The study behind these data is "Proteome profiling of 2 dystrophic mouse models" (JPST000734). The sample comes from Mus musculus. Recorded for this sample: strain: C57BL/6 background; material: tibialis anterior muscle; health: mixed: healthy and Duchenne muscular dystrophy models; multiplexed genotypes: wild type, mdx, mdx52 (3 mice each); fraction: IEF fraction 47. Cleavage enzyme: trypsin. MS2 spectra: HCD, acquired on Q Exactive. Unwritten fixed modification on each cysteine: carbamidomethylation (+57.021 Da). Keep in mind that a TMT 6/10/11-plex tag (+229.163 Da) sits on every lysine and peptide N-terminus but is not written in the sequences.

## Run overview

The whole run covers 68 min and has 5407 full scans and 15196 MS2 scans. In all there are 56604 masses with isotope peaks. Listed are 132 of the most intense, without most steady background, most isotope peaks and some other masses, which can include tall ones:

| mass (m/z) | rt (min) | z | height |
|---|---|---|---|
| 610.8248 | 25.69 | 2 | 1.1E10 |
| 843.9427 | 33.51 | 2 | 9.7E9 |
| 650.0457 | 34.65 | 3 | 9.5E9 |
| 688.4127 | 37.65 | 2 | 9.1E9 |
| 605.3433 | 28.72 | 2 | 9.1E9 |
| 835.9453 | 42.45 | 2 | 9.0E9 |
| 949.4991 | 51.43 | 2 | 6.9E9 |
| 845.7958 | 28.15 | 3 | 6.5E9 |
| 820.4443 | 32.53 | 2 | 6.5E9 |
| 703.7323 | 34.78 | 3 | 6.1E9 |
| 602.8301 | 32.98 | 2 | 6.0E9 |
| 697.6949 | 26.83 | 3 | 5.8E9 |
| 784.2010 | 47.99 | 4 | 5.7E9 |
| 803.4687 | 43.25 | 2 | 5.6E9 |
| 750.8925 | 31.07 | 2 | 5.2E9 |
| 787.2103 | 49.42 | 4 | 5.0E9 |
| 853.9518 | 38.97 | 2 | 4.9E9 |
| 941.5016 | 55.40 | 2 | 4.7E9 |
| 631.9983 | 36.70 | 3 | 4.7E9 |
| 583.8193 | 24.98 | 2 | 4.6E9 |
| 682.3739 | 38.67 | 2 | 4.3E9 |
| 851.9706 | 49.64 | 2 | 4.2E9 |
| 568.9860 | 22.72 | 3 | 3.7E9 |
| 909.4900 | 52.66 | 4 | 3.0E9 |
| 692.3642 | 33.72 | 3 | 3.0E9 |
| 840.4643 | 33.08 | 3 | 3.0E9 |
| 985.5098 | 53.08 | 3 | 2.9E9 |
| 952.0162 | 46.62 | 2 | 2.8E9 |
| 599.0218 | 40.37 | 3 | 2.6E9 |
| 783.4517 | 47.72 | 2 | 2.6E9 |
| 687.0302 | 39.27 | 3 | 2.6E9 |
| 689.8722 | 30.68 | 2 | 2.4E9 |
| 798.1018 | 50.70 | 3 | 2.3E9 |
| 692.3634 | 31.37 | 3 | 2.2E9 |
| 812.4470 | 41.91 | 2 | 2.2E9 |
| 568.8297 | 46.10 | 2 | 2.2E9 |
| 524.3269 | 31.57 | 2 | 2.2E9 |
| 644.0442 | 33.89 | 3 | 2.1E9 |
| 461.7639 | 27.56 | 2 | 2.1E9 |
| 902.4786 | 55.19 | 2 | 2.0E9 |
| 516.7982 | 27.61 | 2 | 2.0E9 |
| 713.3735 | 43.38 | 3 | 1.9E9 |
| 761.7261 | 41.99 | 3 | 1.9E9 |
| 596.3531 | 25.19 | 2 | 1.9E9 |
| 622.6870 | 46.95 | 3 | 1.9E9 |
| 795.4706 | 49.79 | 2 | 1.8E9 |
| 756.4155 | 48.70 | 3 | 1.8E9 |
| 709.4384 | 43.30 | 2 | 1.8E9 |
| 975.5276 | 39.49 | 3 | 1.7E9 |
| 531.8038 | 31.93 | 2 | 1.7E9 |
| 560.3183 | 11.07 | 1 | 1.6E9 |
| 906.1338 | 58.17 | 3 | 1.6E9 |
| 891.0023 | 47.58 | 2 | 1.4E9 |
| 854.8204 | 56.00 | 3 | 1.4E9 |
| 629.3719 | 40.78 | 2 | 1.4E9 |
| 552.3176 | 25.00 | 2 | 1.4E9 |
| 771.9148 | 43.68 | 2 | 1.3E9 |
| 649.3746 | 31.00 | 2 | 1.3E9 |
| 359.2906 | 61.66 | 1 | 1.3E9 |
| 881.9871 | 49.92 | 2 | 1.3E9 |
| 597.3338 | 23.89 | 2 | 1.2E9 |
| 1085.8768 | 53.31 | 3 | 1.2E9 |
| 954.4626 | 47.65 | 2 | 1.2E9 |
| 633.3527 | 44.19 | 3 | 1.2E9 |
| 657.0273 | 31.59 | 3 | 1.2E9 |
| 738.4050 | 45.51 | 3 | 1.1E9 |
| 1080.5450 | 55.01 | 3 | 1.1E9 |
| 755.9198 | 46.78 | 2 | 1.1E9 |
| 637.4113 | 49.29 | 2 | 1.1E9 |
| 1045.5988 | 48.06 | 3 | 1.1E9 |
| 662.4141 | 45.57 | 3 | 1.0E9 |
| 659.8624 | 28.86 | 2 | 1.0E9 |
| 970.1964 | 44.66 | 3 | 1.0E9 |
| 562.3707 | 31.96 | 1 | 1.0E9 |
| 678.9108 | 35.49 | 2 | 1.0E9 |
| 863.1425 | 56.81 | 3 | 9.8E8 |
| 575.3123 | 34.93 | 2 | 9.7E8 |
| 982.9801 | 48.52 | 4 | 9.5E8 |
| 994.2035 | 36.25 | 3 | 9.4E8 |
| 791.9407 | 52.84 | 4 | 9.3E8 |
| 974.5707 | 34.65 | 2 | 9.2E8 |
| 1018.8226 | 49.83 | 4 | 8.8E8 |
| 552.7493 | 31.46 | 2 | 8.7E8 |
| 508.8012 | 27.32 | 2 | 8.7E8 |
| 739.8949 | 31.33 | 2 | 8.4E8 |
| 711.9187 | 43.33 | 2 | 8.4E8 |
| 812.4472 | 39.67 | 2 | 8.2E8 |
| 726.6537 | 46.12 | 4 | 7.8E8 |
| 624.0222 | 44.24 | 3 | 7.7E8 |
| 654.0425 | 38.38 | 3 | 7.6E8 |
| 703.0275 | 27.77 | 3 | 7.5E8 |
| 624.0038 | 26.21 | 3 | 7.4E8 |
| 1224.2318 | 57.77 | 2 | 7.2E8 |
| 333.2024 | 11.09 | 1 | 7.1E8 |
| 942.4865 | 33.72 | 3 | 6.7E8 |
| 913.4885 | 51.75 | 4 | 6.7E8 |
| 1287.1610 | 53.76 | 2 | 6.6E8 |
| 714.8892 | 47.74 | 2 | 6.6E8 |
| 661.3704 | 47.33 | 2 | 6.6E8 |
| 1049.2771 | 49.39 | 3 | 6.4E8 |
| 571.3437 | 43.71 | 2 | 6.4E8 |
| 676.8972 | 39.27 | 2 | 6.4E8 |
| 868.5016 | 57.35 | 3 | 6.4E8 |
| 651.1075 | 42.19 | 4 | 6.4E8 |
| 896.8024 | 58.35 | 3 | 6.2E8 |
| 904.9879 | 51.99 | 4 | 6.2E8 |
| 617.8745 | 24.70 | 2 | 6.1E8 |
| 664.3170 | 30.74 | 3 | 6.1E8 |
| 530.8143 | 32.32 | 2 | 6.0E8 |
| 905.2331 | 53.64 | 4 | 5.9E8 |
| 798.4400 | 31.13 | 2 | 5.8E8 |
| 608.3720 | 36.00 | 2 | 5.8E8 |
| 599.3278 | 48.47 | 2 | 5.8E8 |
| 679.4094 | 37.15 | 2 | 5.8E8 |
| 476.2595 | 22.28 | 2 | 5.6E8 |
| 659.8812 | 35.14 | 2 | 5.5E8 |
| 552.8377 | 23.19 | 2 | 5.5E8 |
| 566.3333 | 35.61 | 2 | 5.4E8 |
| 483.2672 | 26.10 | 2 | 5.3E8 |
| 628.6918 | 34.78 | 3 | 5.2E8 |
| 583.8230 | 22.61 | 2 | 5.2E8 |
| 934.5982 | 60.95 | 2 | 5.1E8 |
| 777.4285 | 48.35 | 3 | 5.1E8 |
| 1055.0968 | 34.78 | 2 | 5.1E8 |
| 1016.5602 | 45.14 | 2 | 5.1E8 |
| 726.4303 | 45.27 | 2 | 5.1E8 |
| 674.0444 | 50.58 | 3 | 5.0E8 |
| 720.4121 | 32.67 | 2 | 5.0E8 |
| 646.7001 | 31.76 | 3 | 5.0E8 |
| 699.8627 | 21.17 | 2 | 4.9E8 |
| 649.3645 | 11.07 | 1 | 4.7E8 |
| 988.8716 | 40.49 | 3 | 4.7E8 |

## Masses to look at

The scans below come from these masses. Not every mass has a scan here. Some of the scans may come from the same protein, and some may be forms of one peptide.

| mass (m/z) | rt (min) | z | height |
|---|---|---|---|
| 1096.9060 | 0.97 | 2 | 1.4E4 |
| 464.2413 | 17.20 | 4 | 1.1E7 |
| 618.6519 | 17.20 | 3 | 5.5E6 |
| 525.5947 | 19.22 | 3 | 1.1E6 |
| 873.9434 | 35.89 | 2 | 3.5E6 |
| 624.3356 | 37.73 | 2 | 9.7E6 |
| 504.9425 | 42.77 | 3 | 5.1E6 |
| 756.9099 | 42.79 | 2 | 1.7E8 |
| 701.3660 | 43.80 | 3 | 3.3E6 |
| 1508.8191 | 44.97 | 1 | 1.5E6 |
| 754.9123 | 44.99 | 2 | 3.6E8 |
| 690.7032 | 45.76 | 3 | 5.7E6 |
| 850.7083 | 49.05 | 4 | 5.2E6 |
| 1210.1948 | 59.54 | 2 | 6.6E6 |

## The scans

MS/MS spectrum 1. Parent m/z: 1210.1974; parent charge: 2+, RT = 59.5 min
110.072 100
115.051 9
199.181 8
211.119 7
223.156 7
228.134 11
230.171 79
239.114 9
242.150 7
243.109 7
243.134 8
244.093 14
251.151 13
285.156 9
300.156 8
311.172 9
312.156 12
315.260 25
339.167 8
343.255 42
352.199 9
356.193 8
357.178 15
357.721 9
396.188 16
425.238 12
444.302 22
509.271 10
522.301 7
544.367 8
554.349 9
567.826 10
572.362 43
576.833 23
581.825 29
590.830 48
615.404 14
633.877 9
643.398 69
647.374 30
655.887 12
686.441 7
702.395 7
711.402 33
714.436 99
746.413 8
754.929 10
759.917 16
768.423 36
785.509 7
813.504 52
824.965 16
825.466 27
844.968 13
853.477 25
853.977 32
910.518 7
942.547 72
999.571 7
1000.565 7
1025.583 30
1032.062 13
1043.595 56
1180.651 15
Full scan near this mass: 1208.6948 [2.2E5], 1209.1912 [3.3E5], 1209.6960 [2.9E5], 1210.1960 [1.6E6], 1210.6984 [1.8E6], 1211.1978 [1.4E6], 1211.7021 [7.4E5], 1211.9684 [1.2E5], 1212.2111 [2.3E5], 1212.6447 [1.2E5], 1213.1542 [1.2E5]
Likeliest peptide: LTQAAVETHLQNLGLGGELLL
Probability correct: 99%
Next best: none in contention
Peaks accounted for: 110.072 immonium H, 714.436 b5, 230.171 intact tag, 942.547 b7, 643.398 b4, 1043.595 b8, 813.504 b6, 572.362 b3, 343.255 b1, 768.423 b12 2+, 711.402 b11 2+, 853.977 b14 2+ M+1, 647.374 b10 2+, 1025.583 b8-H2O, 825.466 b13 2+ M+1, 315.260 a1, 853.477 b14 2+, 444.302 b2, 759.917 b12-NH3 2+, 824.965 b13 2+, 1180.651 b9, 357.178 int(LGGE), 615.404 a4, 244.093 int(GGE), 251.151 int(HL), 844.968 b14-NH3 2+, 228.134 int(NL), 554.349 b3-H2O, 239.114 int(TH), 285.156 int(NLG), 115.051 int(GG), 352.199 int(THL), 544.367 a3, 356.193 int(LQN), 243.134 int(EL), 300.156 int(AVE), 243.109 int(QN), 223.156 int(HL-CO), 211.119 int(TH-CO), 686.441 a5, 785.509 a6, 702.395 b11-H2O 2+, 242.150 int(LQ)

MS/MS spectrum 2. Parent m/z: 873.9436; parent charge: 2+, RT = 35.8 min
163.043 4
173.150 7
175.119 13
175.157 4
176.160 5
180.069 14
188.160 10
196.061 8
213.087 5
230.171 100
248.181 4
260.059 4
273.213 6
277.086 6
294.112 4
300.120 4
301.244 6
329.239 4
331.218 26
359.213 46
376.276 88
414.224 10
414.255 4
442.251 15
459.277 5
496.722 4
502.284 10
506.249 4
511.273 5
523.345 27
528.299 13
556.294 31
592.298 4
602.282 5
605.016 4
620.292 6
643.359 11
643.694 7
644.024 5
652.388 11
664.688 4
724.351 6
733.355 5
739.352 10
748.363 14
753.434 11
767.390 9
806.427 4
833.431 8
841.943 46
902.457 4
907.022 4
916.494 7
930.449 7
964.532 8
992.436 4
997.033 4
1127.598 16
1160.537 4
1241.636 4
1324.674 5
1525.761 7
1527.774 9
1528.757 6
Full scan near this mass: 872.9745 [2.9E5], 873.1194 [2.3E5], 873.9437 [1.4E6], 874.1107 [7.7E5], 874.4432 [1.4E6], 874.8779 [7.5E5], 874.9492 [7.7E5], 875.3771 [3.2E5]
Likeliest peptide: EM[+15.9949]NPNYTEFK
Probability correct: 99%
Next best: none in contention
Peaks accounted for: 230.171 intact tag, 376.276 y1, 841.943 prec-CH4SO 2+, 359.213 b1, 556.294 b3-CH4SO, 523.345 y2, 331.218 a1, 1127.598 y7, 442.251 b2-CH4SO, 652.388 y3, 753.434 y4, 767.390 b5-CH4SO, 916.494 y5, 930.449 b6-CH4SO, 620.292 b3, 1324.674 y9-CH4SO, 602.282 b3-H2O, 592.298 a3, 506.249 b2, 1241.636 y8, 1160.537 b8-CH4SO

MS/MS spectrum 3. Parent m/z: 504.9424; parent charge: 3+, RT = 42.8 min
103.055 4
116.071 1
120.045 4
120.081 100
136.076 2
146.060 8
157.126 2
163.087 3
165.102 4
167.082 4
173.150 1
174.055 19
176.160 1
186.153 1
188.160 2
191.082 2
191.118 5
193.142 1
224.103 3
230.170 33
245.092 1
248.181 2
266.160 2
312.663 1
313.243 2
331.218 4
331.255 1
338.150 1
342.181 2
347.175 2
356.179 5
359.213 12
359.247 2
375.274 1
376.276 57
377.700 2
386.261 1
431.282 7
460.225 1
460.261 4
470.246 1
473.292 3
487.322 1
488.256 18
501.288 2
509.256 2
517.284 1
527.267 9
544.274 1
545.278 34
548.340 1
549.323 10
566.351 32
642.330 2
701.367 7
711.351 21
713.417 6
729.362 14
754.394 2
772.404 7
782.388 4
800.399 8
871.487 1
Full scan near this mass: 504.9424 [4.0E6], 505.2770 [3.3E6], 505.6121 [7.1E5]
Likeliest peptide: EEGPSAFW[+3.9949]K
Probability correct: 90%
Next best: none in contention
Peaks accounted for: 120.081 immonium F, 376.276 y1, 545.278 b3, 230.170 intact tag, 566.351 y2, 711.351 b5-H2O, 488.256 b2, 729.362 b5, 359.213 b1, 549.323 y2-NH3, 527.267 b3-H2O, 800.399 b6, 701.367 a5, 772.404 a6, 713.417 y3, 331.218 a1, 460.261 a2, 782.388 b6-H2O, 642.330 b4, 359.247 y1-NH3, 338.150 int(FW[+3.9949]), 871.487 y5, 517.284 a3, 548.340 y2-H2O, 470.246 b2-H2O

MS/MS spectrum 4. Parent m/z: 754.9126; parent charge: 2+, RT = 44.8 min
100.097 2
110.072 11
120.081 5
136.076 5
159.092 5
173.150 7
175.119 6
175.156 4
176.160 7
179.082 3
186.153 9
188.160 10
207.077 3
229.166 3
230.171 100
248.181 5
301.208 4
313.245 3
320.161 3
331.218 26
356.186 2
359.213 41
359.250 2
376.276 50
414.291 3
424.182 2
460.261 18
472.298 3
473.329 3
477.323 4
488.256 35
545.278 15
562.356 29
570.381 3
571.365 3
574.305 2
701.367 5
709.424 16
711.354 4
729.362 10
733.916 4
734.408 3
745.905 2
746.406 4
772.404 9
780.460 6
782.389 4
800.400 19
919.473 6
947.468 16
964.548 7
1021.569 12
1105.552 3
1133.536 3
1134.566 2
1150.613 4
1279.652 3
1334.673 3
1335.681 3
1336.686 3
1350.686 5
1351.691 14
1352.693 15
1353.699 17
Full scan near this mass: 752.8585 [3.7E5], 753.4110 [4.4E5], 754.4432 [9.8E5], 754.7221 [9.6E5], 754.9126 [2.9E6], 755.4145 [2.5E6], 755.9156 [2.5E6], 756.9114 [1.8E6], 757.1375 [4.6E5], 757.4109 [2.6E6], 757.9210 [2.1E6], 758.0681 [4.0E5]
Against scan 3, the neutral mass is about 3.99 Da lighter. Recurring here: scan 3's b1, b2, b3, b5, b6 and y1. Moved by the same mass: that scan's y2 to 562.356, y3 to 709.424.
Likeliest peptide: EEGPSAFWK
Probability correct: 99%
Next best: none in contention
Peaks accounted for: 230.171 intact tag, 376.276 y1, 359.213 b1, 488.256 b2, 562.356 y2, 331.218 a1, 800.400 b6, 460.261 a2, 947.468 b7, 709.424 y3, 545.278 b3, 1021.569 y7, 729.362 b5, 772.404 a6, 964.548 y6, 780.460 y4, 919.473 a7, 701.367 a5, 120.081 immonium F, 159.092 immonium W, 782.389 b6-H2O, 1150.613 y8, 711.354 b5-H2O, 746.406 prec-NH3 2+, 745.905 prec-H2O 2+, 359.250 y1-NH3

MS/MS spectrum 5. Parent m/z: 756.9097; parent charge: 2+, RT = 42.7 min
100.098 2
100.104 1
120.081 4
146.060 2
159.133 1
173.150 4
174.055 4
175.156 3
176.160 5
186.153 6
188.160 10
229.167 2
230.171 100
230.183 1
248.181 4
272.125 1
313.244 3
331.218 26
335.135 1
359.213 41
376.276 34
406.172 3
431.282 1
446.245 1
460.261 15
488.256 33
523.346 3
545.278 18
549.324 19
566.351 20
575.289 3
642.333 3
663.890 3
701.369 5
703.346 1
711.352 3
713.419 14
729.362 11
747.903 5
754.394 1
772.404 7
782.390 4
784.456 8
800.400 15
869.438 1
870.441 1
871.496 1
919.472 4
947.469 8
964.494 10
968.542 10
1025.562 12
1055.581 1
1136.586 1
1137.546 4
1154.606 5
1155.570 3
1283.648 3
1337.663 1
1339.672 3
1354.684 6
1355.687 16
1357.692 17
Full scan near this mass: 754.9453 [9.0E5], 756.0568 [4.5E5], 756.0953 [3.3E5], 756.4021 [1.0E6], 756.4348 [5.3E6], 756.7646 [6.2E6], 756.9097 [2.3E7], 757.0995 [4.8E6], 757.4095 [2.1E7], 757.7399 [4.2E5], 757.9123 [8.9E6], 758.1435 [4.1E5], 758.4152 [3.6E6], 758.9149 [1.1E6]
The same neutral mass as scan 3, in a different charge state and at about the same time. Recurring here: that scan's b3, b4, b5, b6, y1, y2, y3 and y5.
Likeliest peptide: EEGPSAFW[+3.9949]K
Probability correct: 90%
Next best: none in contention
Peaks accounted for: 230.171 intact tag, 359.213 b1, 376.276 y1, 488.256 b2, 331.218 a1, 566.351 y2, 549.324 y2-NH3, 545.278 b3, 460.261 a2, 800.400 b6, 713.419 y3, 1025.562 y7, 729.362 b5, 968.542 y6, 947.469 b7, 784.456 y4, 772.404 a6, 1154.606 y8, 701.369 a5, 747.903 prec-H2O 2+, 782.390 b6-H2O, 120.081 immonium F, 919.472 a7, 1137.546 b8, 711.352 b5-H2O, 642.333 b4, 1136.586 y8-H2O, 871.496 y5

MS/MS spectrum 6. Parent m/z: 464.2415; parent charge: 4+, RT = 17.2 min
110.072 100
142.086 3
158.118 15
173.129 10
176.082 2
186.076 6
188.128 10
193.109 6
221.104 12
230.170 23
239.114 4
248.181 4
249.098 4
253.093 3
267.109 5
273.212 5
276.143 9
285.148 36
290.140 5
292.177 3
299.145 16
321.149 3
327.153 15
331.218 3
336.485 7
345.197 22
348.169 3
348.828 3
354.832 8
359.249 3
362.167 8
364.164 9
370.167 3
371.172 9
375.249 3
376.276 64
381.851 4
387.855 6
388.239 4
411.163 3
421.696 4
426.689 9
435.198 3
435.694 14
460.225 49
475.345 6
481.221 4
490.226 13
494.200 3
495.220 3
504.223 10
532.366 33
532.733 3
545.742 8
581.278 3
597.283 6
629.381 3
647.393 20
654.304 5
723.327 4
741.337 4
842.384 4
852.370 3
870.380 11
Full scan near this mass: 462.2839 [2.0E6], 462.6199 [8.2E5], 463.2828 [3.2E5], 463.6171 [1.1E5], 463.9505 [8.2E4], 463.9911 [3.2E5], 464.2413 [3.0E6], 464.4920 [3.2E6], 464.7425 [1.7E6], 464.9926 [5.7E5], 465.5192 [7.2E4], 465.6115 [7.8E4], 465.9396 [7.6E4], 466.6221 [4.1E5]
Likeliest peptide: DDHGSEHTVDGVK
Probability correct: 99%
Next best: none in contention
Peaks accounted for: 110.072 immonium H, 376.276 y1, 460.225 b2, 532.366 y3, 230.170 intact tag, 345.197 b1, 647.393 y4, 299.145 b3 2+, 435.694 b6 2+, 221.104 int(HT-H2O), 870.380 b6, 504.223 b7 2+, 371.172 b5 2+, 426.689 b6-H2O 2+, 362.167 b5-H2O 2+, 545.742 b8-H2O 2+, 336.485 b7 3+, 475.345 y2, 597.283 b3, 290.140 b3-H2O 2+, 654.304 b4, 267.109 int(EH), 741.337 b5, 842.384 a6, 239.114 int(HT), 249.098 int(EH-H2O), 723.327 b5-H2O, 852.370 b6-H2O, 495.220 b7-H2O 2+, 253.093 int(DH), 370.167 b8 3+, 629.381 y4-H2O, 411.163 int(HGSE), 359.249 y1-NH3

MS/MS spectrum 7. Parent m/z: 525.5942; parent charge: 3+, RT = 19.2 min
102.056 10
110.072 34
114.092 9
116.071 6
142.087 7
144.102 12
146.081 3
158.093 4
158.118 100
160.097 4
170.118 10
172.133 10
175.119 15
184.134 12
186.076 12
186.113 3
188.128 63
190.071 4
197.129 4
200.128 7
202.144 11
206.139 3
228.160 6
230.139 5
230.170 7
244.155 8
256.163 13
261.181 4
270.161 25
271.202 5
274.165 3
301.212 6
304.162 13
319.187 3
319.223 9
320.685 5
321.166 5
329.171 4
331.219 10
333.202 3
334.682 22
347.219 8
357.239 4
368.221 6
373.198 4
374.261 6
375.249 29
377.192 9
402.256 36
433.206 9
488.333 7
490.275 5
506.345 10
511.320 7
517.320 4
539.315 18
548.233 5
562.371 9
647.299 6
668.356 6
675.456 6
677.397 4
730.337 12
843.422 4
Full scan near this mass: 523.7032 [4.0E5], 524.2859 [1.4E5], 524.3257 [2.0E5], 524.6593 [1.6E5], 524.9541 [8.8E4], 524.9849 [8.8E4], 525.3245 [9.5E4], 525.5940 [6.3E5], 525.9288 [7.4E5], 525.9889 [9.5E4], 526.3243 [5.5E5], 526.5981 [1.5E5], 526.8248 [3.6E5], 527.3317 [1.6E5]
Likeliest peptide: TAHEIM[+15.9949]VDEER
Probability correct: 99%
Next best: none in contention
Peaks accounted for: 402.256 b2, 110.072 immonium H, 270.161 b3 2+, 334.682 b4 2+, 539.315 b3, 175.119 y1, 304.162 y2, 730.337 y6-CH4SO, 331.219 b1, 102.056 immonium E, 433.206 y3, 511.320 a3, 230.170 intact tag, 647.299 y5, 668.356 b4, 374.261 a2, 548.233 y4, 158.093 y1-NH3, 843.422 y7-CH4SO

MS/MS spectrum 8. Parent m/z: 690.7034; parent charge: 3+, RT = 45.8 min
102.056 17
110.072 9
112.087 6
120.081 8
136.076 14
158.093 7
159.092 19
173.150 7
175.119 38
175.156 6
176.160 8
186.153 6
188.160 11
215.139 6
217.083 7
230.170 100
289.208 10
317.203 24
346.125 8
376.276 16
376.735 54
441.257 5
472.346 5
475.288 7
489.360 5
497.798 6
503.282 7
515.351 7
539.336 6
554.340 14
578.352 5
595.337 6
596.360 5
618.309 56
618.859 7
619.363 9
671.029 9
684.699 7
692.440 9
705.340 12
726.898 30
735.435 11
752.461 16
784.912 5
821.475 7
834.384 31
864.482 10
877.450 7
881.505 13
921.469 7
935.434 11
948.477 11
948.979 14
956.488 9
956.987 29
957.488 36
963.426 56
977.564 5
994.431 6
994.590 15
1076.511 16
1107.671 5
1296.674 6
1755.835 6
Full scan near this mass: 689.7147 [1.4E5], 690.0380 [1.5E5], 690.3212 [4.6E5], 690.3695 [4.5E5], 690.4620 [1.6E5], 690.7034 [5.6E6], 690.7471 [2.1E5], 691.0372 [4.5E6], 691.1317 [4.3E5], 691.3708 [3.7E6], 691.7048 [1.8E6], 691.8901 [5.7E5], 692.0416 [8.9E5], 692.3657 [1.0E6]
Likeliest peptide: SWDSEEILEGYKR
Probability correct: 99%
Next best: none in contention
Peaks accounted for: 230.170 intact tag, 618.309 b3, 963.426 b6, 376.735 y4 2+, 175.119 y1, 834.384 b5, 726.898 y10 2+, 317.203 b1, 159.092 immonium W, 102.056 immonium E, 752.461 y4, 1076.511 b7, 994.590 y6, 136.076 immonium Y, 554.340 y7 2+, 881.505 y5, 705.340 b4, 735.435 y4-NH3, 935.434 a6, 289.208 a1, 864.482 y5-NH3, 619.363 y8 2+ M+1, 346.125 int(SEE), 217.083 int(SE), 503.282 b2, 618.859 y8 2+, 877.450 y12 2+, 684.699 prec-H2O 3+, 475.288 a2, 515.351 y2-NH3, 158.093 y1-NH3, 112.087 immonium R-NH3, 497.798 y6 2+, 578.352 int(GYK), 441.257 y5 2+, 1107.671 y7, 977.564 y6-NH3

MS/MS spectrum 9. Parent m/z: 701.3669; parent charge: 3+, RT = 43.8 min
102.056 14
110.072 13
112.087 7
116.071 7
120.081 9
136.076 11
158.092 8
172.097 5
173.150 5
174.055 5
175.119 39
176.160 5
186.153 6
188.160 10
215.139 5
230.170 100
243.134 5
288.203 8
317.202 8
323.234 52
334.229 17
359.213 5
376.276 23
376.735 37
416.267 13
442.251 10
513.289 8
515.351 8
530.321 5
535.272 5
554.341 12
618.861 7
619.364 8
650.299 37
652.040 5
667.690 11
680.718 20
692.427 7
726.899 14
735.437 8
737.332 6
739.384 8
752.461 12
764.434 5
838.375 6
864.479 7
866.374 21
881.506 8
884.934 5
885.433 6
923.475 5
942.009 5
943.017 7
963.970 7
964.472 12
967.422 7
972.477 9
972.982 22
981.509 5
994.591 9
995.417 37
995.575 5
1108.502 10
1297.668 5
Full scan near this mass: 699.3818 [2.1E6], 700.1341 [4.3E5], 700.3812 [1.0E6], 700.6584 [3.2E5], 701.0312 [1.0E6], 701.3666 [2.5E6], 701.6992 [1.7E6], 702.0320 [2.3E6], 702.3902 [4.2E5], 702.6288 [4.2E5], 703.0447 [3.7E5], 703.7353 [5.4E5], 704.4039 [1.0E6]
Compared with scan 8, the neutral mass is about 31.99 Da heavier. Shared peaks include scan 8's y1, y4, y4 2+, y5, y6, y7 2+, y8 2+ and y10 2+. Moved by the same mass: that scan's b2 to 535.272, b3 to 650.299, b4 to 737.332, b5 to 866.374, b6 to 995.417.
Likeliest peptide: SW[+31.9898]DSEEILEGYKR
Probability correct: 90%
Next best: none in contention
Peaks accounted for: 230.170 intact tag, 175.119 y1, 995.417 b6, 650.299 b3, 376.735 y4 2+, 866.374 b5, 726.899 y10 2+, 102.056 immonium E, 752.461 y4, 554.341 y7 2+, 136.076 immonium Y, 1108.502 b7, 994.591 y6, 881.506 y5, 515.351 y2-NH3, 619.364 y8 2+ M+1, 158.092 y1-NH3, 735.437 y4-NH3, 317.202 b1, 618.861 y8 2+, 112.087 immonium R-NH3, 864.479 y5-NH3, 967.422 a6, 737.332 b4, 885.433 y12-NH3 2+ M+1, 838.375 a5, 535.272 b2, 884.934 y12-NH3 2+

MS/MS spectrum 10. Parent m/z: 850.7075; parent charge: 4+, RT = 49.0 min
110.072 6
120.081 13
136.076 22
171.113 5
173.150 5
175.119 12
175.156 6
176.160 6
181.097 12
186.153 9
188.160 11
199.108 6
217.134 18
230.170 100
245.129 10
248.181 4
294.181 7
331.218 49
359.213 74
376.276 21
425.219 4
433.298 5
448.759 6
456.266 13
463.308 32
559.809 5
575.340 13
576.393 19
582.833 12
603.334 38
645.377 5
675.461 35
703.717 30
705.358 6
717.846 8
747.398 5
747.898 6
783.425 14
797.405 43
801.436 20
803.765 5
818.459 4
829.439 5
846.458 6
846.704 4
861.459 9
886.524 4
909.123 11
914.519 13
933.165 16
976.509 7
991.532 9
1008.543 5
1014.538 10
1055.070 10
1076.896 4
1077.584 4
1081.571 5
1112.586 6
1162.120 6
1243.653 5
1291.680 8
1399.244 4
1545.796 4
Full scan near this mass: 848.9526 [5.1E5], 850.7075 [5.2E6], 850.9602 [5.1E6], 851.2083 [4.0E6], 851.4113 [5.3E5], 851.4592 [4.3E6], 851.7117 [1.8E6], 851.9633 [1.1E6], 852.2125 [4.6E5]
Likeliest peptide: EPFPTIYVDSQKENERW[+31.9898]DVISK
Probability correct: 85%
Next best: none of these, probability 15%
Peaks accounted for: 230.170 intact tag, 359.213 b1, 331.218 a1, 603.334 b3, 675.461 y4, 463.308 y2, 703.717 y13 3+, 136.076 immonium Y, 376.276 y1, 801.436 b5, 576.393 y3, 217.134 int(PF-CO), 933.165 y19 3+, 783.425 b5-H2O, 120.081 immonium F, 914.519 b6, 456.266 b2, 575.340 a3, 582.833 y7 2+, 181.097 int(PT-H2O), 909.123 b18 3+, 1055.070 y13 2+, 245.129 int(PF), 1014.538 y21 3+, 991.532 y6-NH3, 1291.680 b9, 199.108 int(PT), 1162.120 y15 2+, 1112.586 y14 2+, 846.458 prec-NH3 4+, 171.113 int(PT-CO), 1243.653 y16 2+, 829.439 y16 3+, 886.524 a6, 846.704 prec-NH3 4+ M+1, 1077.584 b7, 1399.244 y19 2+

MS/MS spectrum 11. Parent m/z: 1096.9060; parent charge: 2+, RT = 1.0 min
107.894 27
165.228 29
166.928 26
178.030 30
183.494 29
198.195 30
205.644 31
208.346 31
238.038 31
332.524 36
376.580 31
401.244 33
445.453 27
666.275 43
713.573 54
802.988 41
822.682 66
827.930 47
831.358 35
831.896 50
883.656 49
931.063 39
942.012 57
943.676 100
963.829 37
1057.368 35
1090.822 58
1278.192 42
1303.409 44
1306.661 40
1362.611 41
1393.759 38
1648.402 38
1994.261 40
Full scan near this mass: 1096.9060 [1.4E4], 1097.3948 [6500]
Likeliest peptide: unidentified

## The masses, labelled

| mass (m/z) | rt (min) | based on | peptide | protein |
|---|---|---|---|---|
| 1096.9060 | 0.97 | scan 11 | unassigned | - |
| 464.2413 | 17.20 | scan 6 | DDHGSEHTVDGVK | Ca3 |
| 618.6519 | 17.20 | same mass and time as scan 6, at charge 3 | DDHGSEHTVDGVK | Ca3 |
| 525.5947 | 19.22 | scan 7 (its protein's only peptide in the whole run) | TAHEIM[+15.9949]VDEER | Mrpl1 (rests on one peptide) |
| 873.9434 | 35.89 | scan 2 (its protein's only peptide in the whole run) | EM[+15.9949]NPNYTEFK | Gsk3a (or a close relative) (rests on one peptide) |
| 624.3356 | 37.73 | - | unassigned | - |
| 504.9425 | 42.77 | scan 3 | EEGPSAFW[+3.9949]K | Slc25a12 |
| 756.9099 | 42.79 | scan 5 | EEGPSAFW[+3.9949]K | Slc25a12 |
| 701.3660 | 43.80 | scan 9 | SW[+31.9898]DSEEILEGYKR | Nars1 |
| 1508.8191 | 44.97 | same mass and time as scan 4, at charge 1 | EEGPSAFWK | Slc25a12 |
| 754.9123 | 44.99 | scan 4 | EEGPSAFWK | Slc25a12 |
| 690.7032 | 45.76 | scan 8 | SWDSEEILEGYKR | Nars1 |
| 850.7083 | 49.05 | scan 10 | EPFPTIYVDSQKENERW[+31.9898]DVISK | Nars1 |
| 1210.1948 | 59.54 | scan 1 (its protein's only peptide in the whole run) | LTQAAVETHLQNLGLGGELLL | Coq8a (rests on one peptide) |

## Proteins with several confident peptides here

- Scans 8, 9 and 10: 2 peptides of Asparagine--tRNA ligase, cytoplasmic (Nars1, Q8BP47). These scans cover residues 50-71 and 490-502 of its 559 residues.